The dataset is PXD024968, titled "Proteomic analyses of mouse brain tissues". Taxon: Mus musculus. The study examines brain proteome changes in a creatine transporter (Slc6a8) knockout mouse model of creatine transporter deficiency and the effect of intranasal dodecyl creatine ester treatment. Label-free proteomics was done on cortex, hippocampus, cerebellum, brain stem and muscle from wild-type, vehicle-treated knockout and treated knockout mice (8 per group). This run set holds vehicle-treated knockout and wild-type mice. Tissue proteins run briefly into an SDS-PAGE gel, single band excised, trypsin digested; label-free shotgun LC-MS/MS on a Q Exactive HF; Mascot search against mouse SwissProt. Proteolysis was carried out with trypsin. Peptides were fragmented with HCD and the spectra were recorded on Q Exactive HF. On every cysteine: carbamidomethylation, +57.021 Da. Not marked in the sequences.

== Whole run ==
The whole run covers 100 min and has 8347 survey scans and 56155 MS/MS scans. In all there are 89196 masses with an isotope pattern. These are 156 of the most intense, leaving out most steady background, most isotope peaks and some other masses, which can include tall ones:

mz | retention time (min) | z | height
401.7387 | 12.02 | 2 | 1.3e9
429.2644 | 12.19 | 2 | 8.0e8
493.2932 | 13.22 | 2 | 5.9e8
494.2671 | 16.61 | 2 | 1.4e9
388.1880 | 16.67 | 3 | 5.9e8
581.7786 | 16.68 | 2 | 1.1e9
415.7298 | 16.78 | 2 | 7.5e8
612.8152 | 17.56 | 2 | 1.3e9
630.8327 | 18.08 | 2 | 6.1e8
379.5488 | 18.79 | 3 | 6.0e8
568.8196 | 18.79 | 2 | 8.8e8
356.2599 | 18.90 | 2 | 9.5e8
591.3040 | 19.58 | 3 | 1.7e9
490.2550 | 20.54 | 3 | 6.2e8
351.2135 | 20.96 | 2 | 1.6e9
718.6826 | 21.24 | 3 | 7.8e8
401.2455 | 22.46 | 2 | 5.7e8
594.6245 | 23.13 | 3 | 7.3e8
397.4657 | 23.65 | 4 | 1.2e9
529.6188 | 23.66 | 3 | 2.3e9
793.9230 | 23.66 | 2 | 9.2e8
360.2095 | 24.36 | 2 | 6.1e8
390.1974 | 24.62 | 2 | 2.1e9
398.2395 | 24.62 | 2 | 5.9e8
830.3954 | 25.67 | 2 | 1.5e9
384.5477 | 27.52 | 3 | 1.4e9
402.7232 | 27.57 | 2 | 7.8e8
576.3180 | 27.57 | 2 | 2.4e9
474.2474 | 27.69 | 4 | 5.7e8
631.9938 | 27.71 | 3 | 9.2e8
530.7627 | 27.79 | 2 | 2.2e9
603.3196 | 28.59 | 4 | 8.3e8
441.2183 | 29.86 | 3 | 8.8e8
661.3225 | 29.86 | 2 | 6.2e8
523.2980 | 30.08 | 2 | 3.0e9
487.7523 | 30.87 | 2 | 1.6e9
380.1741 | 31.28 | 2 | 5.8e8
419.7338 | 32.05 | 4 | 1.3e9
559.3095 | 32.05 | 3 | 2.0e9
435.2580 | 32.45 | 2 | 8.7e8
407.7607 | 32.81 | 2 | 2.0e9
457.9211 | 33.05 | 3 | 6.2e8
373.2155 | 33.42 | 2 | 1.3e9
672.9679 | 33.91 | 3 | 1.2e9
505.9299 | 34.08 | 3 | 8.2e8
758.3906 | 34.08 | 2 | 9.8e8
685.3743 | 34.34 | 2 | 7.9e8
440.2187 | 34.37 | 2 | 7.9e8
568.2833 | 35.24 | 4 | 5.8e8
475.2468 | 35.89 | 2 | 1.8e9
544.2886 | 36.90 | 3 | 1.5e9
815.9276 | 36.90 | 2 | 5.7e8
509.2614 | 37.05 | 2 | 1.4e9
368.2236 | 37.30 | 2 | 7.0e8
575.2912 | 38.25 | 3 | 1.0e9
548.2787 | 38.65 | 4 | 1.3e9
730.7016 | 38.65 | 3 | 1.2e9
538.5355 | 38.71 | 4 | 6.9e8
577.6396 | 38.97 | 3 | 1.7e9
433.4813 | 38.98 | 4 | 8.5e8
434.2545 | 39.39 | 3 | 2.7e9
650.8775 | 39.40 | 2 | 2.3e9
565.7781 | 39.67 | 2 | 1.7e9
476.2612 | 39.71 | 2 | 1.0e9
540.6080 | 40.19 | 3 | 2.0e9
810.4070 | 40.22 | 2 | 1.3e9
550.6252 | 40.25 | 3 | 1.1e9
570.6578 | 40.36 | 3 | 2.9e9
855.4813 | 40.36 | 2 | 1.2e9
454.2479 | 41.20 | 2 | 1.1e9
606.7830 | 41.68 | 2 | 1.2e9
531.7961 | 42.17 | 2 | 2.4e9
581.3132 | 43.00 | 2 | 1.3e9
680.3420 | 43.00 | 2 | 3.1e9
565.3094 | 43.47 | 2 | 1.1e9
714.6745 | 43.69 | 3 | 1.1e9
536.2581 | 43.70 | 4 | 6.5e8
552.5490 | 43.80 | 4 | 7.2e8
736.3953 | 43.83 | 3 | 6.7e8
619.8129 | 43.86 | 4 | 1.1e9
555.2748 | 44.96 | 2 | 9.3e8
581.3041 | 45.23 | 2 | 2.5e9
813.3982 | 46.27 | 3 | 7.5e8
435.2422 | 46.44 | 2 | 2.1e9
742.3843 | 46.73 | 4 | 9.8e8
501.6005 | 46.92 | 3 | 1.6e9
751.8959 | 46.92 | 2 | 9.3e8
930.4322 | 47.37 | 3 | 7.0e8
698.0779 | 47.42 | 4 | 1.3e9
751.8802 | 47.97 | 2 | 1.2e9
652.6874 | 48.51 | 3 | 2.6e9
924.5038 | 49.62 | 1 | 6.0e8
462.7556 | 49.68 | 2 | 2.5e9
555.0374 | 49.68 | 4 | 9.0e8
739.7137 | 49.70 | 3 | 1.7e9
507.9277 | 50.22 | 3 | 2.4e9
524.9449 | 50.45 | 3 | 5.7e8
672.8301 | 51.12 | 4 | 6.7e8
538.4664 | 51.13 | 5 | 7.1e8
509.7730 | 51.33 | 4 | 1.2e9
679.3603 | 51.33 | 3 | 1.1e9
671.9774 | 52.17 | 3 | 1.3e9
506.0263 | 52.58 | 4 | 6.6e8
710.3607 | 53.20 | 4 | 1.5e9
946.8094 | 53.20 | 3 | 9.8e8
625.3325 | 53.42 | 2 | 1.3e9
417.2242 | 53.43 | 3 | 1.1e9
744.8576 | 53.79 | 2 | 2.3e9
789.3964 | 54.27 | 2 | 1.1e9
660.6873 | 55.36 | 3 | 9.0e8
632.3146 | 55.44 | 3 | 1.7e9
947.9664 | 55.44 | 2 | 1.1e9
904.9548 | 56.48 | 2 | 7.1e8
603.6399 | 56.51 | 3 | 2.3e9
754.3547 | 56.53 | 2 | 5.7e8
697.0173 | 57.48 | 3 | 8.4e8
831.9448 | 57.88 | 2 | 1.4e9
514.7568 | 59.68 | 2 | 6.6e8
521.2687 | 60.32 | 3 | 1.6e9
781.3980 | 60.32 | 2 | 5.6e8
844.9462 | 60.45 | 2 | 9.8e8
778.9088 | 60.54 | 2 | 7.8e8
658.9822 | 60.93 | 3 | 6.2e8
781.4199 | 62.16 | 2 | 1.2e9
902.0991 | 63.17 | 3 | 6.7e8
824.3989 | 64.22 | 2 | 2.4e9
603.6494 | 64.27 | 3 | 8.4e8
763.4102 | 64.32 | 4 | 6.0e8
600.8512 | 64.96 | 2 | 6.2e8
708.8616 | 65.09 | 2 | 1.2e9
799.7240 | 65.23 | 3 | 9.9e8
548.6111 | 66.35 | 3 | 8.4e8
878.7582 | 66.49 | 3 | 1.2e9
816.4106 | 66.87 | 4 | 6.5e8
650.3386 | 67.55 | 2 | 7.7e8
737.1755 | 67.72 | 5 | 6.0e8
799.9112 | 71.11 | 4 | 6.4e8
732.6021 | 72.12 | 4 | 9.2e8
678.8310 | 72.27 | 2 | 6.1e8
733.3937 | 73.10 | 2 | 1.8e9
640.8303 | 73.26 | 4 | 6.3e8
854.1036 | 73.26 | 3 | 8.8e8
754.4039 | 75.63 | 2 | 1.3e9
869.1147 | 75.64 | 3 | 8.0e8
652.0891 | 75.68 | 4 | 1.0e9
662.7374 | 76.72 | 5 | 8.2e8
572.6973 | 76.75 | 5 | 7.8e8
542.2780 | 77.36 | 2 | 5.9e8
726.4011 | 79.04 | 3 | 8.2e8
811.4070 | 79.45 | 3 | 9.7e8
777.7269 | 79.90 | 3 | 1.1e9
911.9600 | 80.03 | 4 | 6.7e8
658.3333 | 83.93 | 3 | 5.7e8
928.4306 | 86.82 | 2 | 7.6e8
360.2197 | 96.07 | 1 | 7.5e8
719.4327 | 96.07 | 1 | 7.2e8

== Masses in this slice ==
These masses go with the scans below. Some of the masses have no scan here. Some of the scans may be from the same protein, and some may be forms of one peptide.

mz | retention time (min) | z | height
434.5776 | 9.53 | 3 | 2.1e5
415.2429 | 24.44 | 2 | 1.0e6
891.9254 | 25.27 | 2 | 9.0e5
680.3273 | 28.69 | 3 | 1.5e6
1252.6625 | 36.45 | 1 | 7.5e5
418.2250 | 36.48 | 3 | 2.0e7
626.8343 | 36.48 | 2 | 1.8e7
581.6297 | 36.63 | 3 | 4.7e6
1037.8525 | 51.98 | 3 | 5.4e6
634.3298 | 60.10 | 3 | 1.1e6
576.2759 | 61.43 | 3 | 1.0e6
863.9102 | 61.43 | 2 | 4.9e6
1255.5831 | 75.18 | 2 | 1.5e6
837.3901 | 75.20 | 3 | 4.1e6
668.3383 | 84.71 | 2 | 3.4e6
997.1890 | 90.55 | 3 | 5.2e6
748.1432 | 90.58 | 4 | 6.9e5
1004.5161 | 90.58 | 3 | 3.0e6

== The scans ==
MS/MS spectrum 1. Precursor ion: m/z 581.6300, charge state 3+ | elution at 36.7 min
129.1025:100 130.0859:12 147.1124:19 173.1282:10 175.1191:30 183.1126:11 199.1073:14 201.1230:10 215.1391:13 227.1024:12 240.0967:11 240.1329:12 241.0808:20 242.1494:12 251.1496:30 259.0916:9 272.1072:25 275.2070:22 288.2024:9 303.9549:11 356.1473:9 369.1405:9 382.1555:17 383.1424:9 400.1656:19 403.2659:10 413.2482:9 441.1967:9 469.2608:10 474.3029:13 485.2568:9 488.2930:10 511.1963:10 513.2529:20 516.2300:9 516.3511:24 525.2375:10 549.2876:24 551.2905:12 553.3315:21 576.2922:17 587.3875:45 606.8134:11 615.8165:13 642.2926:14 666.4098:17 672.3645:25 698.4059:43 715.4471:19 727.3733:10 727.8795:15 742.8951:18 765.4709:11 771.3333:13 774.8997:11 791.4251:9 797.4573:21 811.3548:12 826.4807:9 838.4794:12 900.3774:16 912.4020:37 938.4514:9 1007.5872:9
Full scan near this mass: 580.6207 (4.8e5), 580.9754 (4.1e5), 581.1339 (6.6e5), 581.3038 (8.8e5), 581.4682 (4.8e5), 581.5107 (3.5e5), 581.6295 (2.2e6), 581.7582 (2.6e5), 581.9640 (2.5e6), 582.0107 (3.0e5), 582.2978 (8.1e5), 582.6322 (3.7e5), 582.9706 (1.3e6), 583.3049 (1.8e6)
Proposed peptides:
#1 CKQ[Ammonia-loss]LEEEQQALQKK: 0.75
Protein: Tropomyosin beta chain (Tpm2, P58774), if the peptide is right
Interpreted peaks: {"129.10": "y1-H2O", "130.09": "y1-NH3", "147.11": "y1", "272.11": "b2-NH3", "275.21": "y2", "382.16": "b3-H2O", "383.14": "b3-NH3", "400.17": "b3", "403.27": "y3", "485.26": "a4", "513.25": "b4", "516.35": "y4", "587.39": "y5", "606.81": "y10-H2O 2+", "615.82": "y10 2+", "642.29": "b5", "672.36": "y11 2+", "715.45": "y6", "727.88": "y12 2+", "771.33": "b6", "826.48": "y7-NH3", "900.38": "b7"}

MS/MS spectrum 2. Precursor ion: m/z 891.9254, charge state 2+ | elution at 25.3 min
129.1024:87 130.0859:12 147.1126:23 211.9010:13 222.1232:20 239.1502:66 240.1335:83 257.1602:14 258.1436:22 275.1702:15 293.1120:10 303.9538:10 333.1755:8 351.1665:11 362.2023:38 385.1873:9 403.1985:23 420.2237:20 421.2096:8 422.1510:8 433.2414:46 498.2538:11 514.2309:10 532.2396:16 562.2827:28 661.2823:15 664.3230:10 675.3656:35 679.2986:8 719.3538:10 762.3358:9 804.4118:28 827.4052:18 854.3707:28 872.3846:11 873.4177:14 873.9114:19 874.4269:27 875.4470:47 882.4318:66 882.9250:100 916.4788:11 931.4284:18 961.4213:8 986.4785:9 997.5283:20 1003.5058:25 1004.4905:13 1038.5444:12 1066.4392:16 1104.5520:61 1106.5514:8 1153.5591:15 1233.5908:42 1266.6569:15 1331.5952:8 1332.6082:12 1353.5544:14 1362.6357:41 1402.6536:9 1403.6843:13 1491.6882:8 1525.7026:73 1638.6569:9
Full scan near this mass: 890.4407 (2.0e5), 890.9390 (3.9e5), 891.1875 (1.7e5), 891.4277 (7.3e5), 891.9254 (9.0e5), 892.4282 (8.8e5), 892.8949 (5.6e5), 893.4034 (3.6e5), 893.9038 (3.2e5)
Proposed peptides:
#1 QKYEETQAELEASQK picked at isotope +1: 0.90
Protein: Myosin-4 (Myh4, Q5SX39)
Interpreted peaks: {"129.10": "y1-H2O", "130.09": "y1-NH3", "147.11": "y1", "239.15": "b2-H2O", "240.13": "b2-NH3", "257.16": "b2", "258.14": "y2-NH3", "275.17": "y2", "293.11": "int. YE", "362.20": "y3", "403.20": "b3-NH3", "420.22": "b3", "421.21": "int. KYE", "433.24": "y4", "532.24": "b4-NH3", "562.28": "y5", "661.28": "b5-NH3", "675.37": "y6", "762.34": "b6-NH3", "804.41": "y7", "827.41": "y14 2+", "875.45": "y8", "882.43": "precursor-H2O 2+", "882.93": "precursor-NH3 2+", "961.42": "b8-NH3", "986.48": "y9-NH3", "1003.51": "y9", "1104.55": "y10", "1233.59": "y11", "1362.64": "y12", "1402.65": "b12-H2O", "1525.70": "y13"}

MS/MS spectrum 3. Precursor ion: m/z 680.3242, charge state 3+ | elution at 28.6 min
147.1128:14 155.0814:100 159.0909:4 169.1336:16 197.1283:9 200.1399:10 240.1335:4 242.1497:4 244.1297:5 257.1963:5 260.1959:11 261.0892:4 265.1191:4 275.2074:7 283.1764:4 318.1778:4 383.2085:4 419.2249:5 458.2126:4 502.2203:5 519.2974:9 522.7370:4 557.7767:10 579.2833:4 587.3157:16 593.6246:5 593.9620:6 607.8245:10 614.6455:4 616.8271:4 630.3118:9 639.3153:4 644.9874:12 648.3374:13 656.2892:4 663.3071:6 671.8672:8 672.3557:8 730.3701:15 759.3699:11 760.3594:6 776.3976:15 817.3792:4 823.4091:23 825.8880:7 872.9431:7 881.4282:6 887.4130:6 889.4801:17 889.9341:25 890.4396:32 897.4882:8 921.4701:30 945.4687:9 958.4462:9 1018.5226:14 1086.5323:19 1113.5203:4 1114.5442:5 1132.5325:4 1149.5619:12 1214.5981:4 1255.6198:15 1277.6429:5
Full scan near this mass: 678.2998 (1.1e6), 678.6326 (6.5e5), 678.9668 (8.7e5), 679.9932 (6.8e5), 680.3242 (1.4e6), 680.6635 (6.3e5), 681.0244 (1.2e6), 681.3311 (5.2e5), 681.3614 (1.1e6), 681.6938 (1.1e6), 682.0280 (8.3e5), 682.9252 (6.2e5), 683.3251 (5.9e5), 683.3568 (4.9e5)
Proposed peptides:
#1 [Acetyl]-AM[Oxidation]KDEEKMELQEMQLK: 0.85
Protein: Tropomyosin beta chain (Tpm2, P58774)
Interpreted peaks: {"147.11": "y1", "260.20": "y2", "261.09": "b2", "502.22": "b8-H2O 2+", "519.30": "y4", "593.62": "y14 3+", "593.96": "y14 3+ 13C", "648.34": "y5", "759.37": "y6-NH3", "776.40": "y6", "817.38": "y13-NH3 2+", "825.89": "y13 2+", "881.43": "y14-NH3 2+", "889.48": "y7", "889.93": "y14 2+", "890.44": "y14 2+ 13C", "1018.52": "y8", "1132.53": "y9-NH3", "1149.56": "y9"}

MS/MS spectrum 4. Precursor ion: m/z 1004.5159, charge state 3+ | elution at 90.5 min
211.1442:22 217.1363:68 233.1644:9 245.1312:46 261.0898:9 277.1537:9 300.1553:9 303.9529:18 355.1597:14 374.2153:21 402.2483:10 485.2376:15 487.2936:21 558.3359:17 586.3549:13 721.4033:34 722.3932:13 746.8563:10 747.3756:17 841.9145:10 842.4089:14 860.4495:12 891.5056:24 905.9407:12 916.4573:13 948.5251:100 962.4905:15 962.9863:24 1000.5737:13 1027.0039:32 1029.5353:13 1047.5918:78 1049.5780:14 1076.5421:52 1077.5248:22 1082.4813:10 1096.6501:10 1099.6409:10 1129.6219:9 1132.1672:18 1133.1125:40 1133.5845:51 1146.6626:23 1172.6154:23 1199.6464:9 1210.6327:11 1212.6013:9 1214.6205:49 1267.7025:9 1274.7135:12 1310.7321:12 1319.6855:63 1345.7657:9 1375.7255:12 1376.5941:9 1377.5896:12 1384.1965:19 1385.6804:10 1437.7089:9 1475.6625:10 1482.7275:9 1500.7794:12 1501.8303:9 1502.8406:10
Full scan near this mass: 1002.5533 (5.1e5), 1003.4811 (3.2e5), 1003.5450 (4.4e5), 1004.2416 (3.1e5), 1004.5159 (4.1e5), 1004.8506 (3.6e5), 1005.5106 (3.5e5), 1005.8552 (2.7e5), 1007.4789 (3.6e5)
Proposed peptides:
#1 LMEPIYLVEIQCPEQVVGGIYGVLNR + a sodium ion in place of a proton (+21.982 Da) (site open): 0.90
Protein: Elongation factor 2 (Eef2, P58252)
Interpreted peaks: {"211.14": "int. PI", "217.14": "a2", "245.13": "b2", "261.09": "int. ME", "277.15": "int. IY", "402.25": "y3", "487.29": "int. PIYL", "558.34": "y5", "586.35": "int. PIYLV", "721.40": "y6", "747.38": "b6", "841.91": "y15 2+", "842.41": "y15 2+ 13C", "860.45": "b7", "891.51": "y8", "905.94": "y16 2+", "948.53": "y9", "962.49": "y17 2+", "962.99": "y17 2+ 13C", "1027.00": "y18 2+", "1047.59": "y10", "1076.54": "y19 2+", "1129.62": "y11-NH3", "1146.66": "y11", "1214.62": "y21 2+", "1274.71": "y12", "1319.69": "y23 2+", "1384.20": "y24 2+"}

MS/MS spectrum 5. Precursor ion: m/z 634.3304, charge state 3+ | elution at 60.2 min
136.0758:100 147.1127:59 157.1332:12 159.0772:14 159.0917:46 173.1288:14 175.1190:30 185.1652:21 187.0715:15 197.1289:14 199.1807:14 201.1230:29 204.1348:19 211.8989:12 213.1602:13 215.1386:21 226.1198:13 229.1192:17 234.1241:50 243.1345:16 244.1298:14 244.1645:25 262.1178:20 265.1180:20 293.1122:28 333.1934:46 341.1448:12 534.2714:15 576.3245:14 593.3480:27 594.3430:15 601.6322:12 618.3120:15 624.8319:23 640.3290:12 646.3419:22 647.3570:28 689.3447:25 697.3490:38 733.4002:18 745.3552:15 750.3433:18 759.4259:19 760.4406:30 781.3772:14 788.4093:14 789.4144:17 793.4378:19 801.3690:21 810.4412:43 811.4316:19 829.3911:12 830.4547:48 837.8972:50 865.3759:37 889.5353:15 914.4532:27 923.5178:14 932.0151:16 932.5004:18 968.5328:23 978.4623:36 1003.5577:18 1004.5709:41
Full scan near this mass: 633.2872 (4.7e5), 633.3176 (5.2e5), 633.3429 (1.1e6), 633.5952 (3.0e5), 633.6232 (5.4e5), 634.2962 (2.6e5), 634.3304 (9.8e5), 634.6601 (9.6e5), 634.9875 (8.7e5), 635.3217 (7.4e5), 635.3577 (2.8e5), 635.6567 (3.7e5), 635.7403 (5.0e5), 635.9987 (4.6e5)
Proposed peptides:
#1 DLKPENILLDDNM[Oxidation]NIK: 0.90
Protein: Phosphorylase b kinase gamma catalytic chain, skeletal muscle/heart isoform (Phkg1, P07934)
Interpreted peaks: {"147.11": "y1", "201.12": "a2", "229.12": "b2", "341.14": "int. PEN", "576.32": "b10 2+", "624.83": "b11-H2O 2+", "697.35": "b6", "750.34": "y6", "810.44": "b7", "865.38": "y7", "923.52": "b8", "978.46": "y8"}

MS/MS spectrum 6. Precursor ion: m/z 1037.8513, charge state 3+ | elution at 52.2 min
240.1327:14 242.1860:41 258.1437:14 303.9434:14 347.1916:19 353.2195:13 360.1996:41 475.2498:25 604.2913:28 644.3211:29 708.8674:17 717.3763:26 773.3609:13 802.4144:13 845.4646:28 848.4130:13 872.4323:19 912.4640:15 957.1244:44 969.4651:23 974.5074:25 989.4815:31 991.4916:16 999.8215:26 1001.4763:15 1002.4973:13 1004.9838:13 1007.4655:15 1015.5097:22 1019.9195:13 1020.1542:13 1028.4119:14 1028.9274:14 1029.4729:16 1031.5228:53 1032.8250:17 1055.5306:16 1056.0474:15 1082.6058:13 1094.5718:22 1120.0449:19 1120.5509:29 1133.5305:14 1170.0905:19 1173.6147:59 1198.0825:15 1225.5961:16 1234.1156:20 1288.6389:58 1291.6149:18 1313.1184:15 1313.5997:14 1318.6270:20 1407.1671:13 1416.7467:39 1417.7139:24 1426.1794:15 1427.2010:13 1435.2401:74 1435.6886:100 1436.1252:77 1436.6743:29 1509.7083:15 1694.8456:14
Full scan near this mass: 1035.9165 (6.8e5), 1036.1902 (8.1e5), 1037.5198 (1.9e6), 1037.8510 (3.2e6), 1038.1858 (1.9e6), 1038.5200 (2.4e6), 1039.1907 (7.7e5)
Proposed peptides: no confident match

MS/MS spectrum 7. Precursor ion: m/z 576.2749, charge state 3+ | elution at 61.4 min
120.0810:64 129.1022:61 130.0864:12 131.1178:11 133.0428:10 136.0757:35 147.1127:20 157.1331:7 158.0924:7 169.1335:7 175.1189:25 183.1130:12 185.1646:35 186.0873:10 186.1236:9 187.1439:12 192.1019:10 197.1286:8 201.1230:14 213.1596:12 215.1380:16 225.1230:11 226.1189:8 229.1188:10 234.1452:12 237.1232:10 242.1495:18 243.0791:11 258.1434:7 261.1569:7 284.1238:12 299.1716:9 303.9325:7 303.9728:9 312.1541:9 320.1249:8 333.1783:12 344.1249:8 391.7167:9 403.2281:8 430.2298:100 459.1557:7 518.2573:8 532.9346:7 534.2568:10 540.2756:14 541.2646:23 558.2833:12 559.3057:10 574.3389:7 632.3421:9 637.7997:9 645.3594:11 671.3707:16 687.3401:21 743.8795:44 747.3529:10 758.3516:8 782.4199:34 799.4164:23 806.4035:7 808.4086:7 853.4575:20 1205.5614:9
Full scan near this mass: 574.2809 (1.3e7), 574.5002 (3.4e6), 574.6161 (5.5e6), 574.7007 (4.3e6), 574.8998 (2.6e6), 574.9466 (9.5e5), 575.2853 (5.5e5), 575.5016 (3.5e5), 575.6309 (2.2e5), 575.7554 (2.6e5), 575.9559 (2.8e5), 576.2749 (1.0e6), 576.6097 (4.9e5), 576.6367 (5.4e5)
Proposed peptides:
#1 LTDFGFSCQLQPGEK: 0.99
Protein: Phosphorylase b kinase gamma catalytic chain, skeletal muscle/heart isoform (Phkg1, P07934)
Interpreted peaks: {"120.08": "imm(F)", "129.10": "y1-H2O", "130.09": "y1-NH3", "133.04": "imm(C(cam))", "147.11": "y1", "187.14": "a2", "197.13": "b2-H2O", "215.14": "b2", "258.14": "y2-H2O", "284.12": "int. PGE", "312.15": "b3-H2O", "320.12": "int. DFG", "333.18": "y3", "430.23": "y4", "534.26": "b5", "540.28": "y5-H2O", "541.26": "y5-NH3", "558.28": "y5", "671.37": "y6", "799.42": "y7"}

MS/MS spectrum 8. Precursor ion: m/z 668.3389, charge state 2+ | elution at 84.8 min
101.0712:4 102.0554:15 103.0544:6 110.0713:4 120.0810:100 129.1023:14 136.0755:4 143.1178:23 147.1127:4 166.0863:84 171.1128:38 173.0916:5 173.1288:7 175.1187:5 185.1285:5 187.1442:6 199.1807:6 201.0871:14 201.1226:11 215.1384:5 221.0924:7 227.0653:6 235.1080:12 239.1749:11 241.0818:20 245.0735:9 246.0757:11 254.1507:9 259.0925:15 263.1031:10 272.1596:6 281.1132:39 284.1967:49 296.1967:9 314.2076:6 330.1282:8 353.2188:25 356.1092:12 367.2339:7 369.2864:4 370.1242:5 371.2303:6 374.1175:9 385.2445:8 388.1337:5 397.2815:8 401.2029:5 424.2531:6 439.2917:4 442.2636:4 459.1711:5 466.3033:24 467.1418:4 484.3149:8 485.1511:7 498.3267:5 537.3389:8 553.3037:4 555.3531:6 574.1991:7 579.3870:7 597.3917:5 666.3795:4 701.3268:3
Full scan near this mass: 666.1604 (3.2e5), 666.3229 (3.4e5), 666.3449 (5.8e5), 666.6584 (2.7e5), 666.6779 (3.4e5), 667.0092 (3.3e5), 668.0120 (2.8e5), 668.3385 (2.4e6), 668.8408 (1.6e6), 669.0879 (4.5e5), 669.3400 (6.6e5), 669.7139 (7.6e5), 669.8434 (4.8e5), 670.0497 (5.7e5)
Proposed peptides:
#1 AVLLSLAEEEDF: 0.99
Protein: Phosphorylase b kinase gamma catalytic chain, skeletal muscle/heart isoform (Phkg1, P07934)
Interpreted peaks: {"102.06": "imm(E)", "120.08": "imm(F)", "143.12": "a2", "166.09": "y1", "171.11": "b2", "173.09": "int. AE-CO", "173.13": "int. LS-CO", "185.13": "int. LA", "201.09": "int. AE", "201.12": "int. LS", "241.08": "int. EE-H2O", "254.15": "int. SLA-H2O", "259.09": "int. EE", "263.10": "y2-H2O", "272.16": "int. SLA", "281.11": "y2", "284.20": "b3", "296.20": "int. LLS-H2O", "314.21": "int. LLS", "330.13": "int. AEE", "356.11": "int. EED-H2O", "369.29": "a4", "370.12": "int. EEE-H2O", "374.12": "int. EED", "385.24": "int. LSLA", "388.13": "int. EEE", "397.28": "b4", "401.20": "int. SLAE", "459.17": "int. AEEE", "466.30": "b5-H2O", "484.31": "b5", "579.39": "b6-H2O", "597.39": "b6"}

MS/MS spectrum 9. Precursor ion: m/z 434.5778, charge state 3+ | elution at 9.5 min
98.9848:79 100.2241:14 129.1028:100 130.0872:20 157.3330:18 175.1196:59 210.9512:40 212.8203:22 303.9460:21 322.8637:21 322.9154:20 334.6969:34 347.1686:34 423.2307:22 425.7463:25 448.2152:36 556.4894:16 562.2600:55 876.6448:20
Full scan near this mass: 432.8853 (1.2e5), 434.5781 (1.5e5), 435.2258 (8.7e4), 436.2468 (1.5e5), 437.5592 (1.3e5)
Proposed peptides:
#1 KIKEIQNTGDR: 0.90
Protein: Plectin (Plec, Q9QXS1)
Interpreted peaks: {"175.12": "y1", "347.17": "y3", "448.22": "y4", "562.26": "y5"}

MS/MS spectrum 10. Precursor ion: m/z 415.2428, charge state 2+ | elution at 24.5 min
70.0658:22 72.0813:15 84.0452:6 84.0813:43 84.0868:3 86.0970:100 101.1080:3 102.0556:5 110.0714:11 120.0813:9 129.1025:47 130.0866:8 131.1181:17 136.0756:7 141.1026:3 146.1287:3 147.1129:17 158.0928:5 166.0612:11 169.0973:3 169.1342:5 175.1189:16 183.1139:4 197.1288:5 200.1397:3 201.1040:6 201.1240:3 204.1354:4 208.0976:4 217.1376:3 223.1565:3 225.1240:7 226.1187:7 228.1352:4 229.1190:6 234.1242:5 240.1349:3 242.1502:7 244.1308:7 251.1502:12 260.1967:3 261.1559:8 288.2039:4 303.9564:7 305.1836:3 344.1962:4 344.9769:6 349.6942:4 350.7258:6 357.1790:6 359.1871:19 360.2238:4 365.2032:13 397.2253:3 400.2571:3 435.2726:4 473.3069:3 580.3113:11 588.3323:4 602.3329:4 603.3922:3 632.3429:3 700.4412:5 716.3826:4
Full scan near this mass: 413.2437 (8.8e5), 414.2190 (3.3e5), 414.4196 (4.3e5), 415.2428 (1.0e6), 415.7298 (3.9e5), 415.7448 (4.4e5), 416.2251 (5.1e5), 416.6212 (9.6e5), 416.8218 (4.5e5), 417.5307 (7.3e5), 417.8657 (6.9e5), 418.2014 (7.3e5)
Proposed peptides:
#1 LQELQAK: 0.55
Interpreted peaks: {"84.05": "imm(E-H2O)", "84.08": "imm(K-NH3)", "86.10": "imm(L/I)", "101.11": "imm(K)", "102.06": "imm(E)", "129.10": "y1-H2O", "130.09": "y1-NH3", "147.11": "y1", "200.14": "y2-H2O", "201.12": "y2-NH3", "225.12": "b2-NH3", "242.15": "b2", "349.69": "y6-H2O 2+", "588.33": "y5", "716.38": "y6"}

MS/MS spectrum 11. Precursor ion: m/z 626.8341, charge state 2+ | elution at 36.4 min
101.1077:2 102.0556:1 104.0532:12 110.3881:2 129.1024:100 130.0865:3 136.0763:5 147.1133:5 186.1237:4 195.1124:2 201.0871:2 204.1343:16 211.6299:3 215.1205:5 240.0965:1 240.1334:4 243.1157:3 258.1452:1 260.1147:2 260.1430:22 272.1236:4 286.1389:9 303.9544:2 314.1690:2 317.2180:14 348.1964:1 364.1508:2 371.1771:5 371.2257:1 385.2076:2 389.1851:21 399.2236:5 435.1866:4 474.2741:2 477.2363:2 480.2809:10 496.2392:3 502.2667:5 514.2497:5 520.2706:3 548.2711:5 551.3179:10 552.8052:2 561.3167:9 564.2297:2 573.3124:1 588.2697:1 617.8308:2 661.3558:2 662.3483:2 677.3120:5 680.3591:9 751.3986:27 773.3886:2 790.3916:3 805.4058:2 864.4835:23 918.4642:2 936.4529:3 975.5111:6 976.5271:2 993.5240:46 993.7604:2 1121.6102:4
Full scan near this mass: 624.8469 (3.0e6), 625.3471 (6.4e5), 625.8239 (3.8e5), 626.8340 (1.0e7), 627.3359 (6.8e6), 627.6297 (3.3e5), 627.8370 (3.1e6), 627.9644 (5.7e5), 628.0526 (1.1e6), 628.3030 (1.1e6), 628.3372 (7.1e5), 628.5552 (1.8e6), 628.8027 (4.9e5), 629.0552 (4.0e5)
Proposed peptides:
#1 MKEIAEAYLGK: 0.99
Protein: Heat shock cognate 71 kDa protein (Hspa8, P63017)
Interpreted peaks: {"101.11": "imm(K)", "102.06": "imm(E)", "104.05": "imm(M)", "129.10": "y1-H2O", "130.09": "y1-NH3", "136.08": "imm(Y)", "147.11": "y1", "186.12": "y2-H2O", "201.09": "int. AE", "204.13": "y2", "240.13": "int. KE-H2O", "243.12": "b2-NH3", "258.15": "int. KE", "260.14": "b2", "272.12": "int. AEA", "314.17": "int. EIA", "317.22": "y3", "364.15": "int. EAY", "371.18": "b3-H2O", "385.21": "int. IAEA", "389.19": "b3", "435.19": "int. AEAY", "474.27": "a4", "477.24": "int. EAYL", "480.28": "y4", "502.27": "b4", "551.32": "y5", "552.81": "y10-NH3 2+", "561.32": "y10 2+", "573.31": "b5", "617.83": "precursor-H2O 2+", "662.35": "y6-H2O", "680.36": "y6", "751.40": "y7", "773.39": "b7", "864.48": "y8", "936.45": "b8", "975.51": "y9-H2O", "993.52": "y9", "1121.61": "y10"}

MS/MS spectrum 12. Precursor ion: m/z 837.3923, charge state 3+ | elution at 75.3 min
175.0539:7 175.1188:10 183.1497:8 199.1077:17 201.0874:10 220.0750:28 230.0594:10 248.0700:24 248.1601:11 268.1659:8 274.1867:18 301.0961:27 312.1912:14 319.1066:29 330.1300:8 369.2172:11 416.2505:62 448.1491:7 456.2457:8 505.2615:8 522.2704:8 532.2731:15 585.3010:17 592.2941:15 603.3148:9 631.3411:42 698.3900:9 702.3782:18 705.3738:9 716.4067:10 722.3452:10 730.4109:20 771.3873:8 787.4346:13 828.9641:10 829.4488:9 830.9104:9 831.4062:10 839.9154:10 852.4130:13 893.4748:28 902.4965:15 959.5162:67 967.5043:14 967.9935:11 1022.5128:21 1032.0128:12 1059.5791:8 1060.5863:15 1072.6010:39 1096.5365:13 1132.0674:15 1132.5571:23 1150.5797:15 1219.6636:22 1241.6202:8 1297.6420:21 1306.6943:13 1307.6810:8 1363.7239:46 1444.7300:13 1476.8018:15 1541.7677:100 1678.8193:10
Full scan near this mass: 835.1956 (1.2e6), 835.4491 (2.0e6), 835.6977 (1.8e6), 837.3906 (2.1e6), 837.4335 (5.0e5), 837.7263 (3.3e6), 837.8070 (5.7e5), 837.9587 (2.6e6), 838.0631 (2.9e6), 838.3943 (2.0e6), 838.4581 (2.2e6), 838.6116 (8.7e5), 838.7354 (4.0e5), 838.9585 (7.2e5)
Proposed peptides:
#1 CSAEEALAHPFFQEYVVEEVR: 0.99
Protein: Phosphorylase b kinase gamma catalytic chain, skeletal muscle/heart isoform (Phkg1, P07934)
Interpreted peaks: {"175.12": "y1", "201.09": "int. AE", "220.08": "a2", "230.06": "b2-H2O", "248.07": "b2", "274.19": "y2", "301.10": "b3-H2O", "319.11": "b3", "330.13": "int. AEE", "448.15": "b4", "532.27": "y4", "631.34": "y5", "730.41": "y6", "771.39": "y12 2+", "830.91": "y13-H2O 2+", "831.41": "y13-H2O 2+ 13C", "839.92": "y13 2+", "893.47": "y7", "967.50": "y16 2+", "1022.51": "y8", "1032.01": "y17 2+", "1096.54": "y18 2+", "1132.07": "y19 2+", "1132.56": "y9-H2O", "1150.58": "y9", "1297.64": "y10", "1444.73": "y11", "1541.77": "y12", "1678.82": "y13"}

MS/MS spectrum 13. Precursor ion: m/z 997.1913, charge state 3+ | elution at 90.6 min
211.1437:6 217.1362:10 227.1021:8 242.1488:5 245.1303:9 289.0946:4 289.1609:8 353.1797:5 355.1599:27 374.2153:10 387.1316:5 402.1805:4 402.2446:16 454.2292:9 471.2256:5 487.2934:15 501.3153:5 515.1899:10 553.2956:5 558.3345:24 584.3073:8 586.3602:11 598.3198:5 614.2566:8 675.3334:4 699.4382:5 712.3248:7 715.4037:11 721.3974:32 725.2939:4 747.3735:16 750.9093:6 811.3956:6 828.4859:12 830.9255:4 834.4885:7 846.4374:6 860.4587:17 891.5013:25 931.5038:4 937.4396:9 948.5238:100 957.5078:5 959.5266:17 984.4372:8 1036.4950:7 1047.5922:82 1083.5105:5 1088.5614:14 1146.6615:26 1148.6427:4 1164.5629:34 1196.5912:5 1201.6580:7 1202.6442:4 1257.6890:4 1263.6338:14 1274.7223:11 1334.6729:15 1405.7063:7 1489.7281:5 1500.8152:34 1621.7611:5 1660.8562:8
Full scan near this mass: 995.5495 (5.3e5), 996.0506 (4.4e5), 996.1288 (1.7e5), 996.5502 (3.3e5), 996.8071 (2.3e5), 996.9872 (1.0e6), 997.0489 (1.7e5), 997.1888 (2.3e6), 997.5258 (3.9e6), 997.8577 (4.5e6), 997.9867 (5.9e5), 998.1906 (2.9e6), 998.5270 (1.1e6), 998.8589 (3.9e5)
Relative to scan 4, this peptide measures about 21.97 Da lighter. Shared peaks include that scan's y3, y5, y6, y8, y9, y10, y11 and y12. Moved by the same mass, divided by the ion's charge: that scan's y15 2+ to 830.93.
Proposed peptides:
#1 LMEPIYLVEIQCPEQVVGGIYGVLNR: 0.99
Protein: Elongation factor 2 (Eef2, P58252)
Interpreted peaks: {"211.14": "int. PI", "217.14": "a2", "227.10": "int. EP", "242.15": "int. IQ", "245.13": "b2", "289.09": "int. QC", "289.16": "y2", "355.16": "int. PEQ", "387.13": "int. CPE", "402.18": "int. IQC", "402.24": "y3", "454.23": "int. PEQV", "471.23": "b4", "487.29": "int. PIYL", "501.32": "y4", "515.19": "int. QCPE", "553.30": "int. PEQVV", "558.33": "y5", "584.31": "b5", "586.36": "int. PIYLV", "715.40": "int. PIYLVE", "721.40": "y6", "747.37": "b6", "750.91": "y14 2+", "830.93": "y15 2+", "834.49": "y7", "860.46": "b7", "891.50": "y8", "931.50": "y9-NH3", "948.52": "y9", "959.53": "b8", "1047.59": "y10", "1088.56": "b9", "1146.66": "y11", "1201.66": "b10", "1257.69": "y12-NH3", "1274.72": "y12", "1489.73": "b12", "1500.82": "y14", "1660.86": "y15"}
Probable co-eluting peptide: GTGGVDTAAVGAVFDISNADR (2+, m/z 996.98): y8 937.44, y11 1164.56, y12 1263.63, y13 1334.67, y14 1405.71

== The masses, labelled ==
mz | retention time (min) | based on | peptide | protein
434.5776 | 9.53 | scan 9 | KIKEIQNTGDR | Plec
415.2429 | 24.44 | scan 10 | LQELQAK (uncertain) | -
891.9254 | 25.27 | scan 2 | QKYEETQAELEASQK picked at isotope +1 | Myh4
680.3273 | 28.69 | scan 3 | [Acetyl]-AM[Oxidation]KDEEKMELQEMQLK | Tpm2
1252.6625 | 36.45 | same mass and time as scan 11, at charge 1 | MKEIAEAYLGK | Hspa8
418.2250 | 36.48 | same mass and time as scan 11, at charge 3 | MKEIAEAYLGK | Hspa8
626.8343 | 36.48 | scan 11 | MKEIAEAYLGK | Hspa8
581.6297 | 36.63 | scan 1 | CKQ[Ammonia-loss]LEEEQQALQKK (uncertain) | Tpm2, if the peptide is right
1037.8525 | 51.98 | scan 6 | unknown | -
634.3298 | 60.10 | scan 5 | DLKPENILLDDNM[Oxidation]NIK | Phkg1
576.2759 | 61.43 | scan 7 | LTDFGFSCQLQPGEK | Phkg1
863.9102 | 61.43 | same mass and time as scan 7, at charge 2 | LTDFGFSCQLQPGEK | Phkg1
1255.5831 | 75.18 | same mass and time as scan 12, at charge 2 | CSAEEALAHPFFQEYVVEEVR | Phkg1
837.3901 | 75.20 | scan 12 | CSAEEALAHPFFQEYVVEEVR | Phkg1
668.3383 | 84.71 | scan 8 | AVLLSLAEEEDF | Phkg1
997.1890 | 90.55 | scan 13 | LMEPIYLVEIQCPEQVVGGIYGVLNR | Eef2
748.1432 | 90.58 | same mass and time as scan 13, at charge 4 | LMEPIYLVEIQCPEQVVGGIYGVLNR | Eef2
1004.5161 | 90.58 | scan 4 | LMEPIYLVEIQCPEQVVGGIYGVLNR with a sodium ion in place of a proton (+21.982 Da) (unlocalised) | Eef2

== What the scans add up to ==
- Scans 5, 7, 8 and 12: 4 peptides of Phosphorylase b kinase gamma catalytic chain, skeletal muscle/heart isoform (Phkg1, P07934). These scans cover residues 150-180, 277-297 and 377-388 of its 388 residues.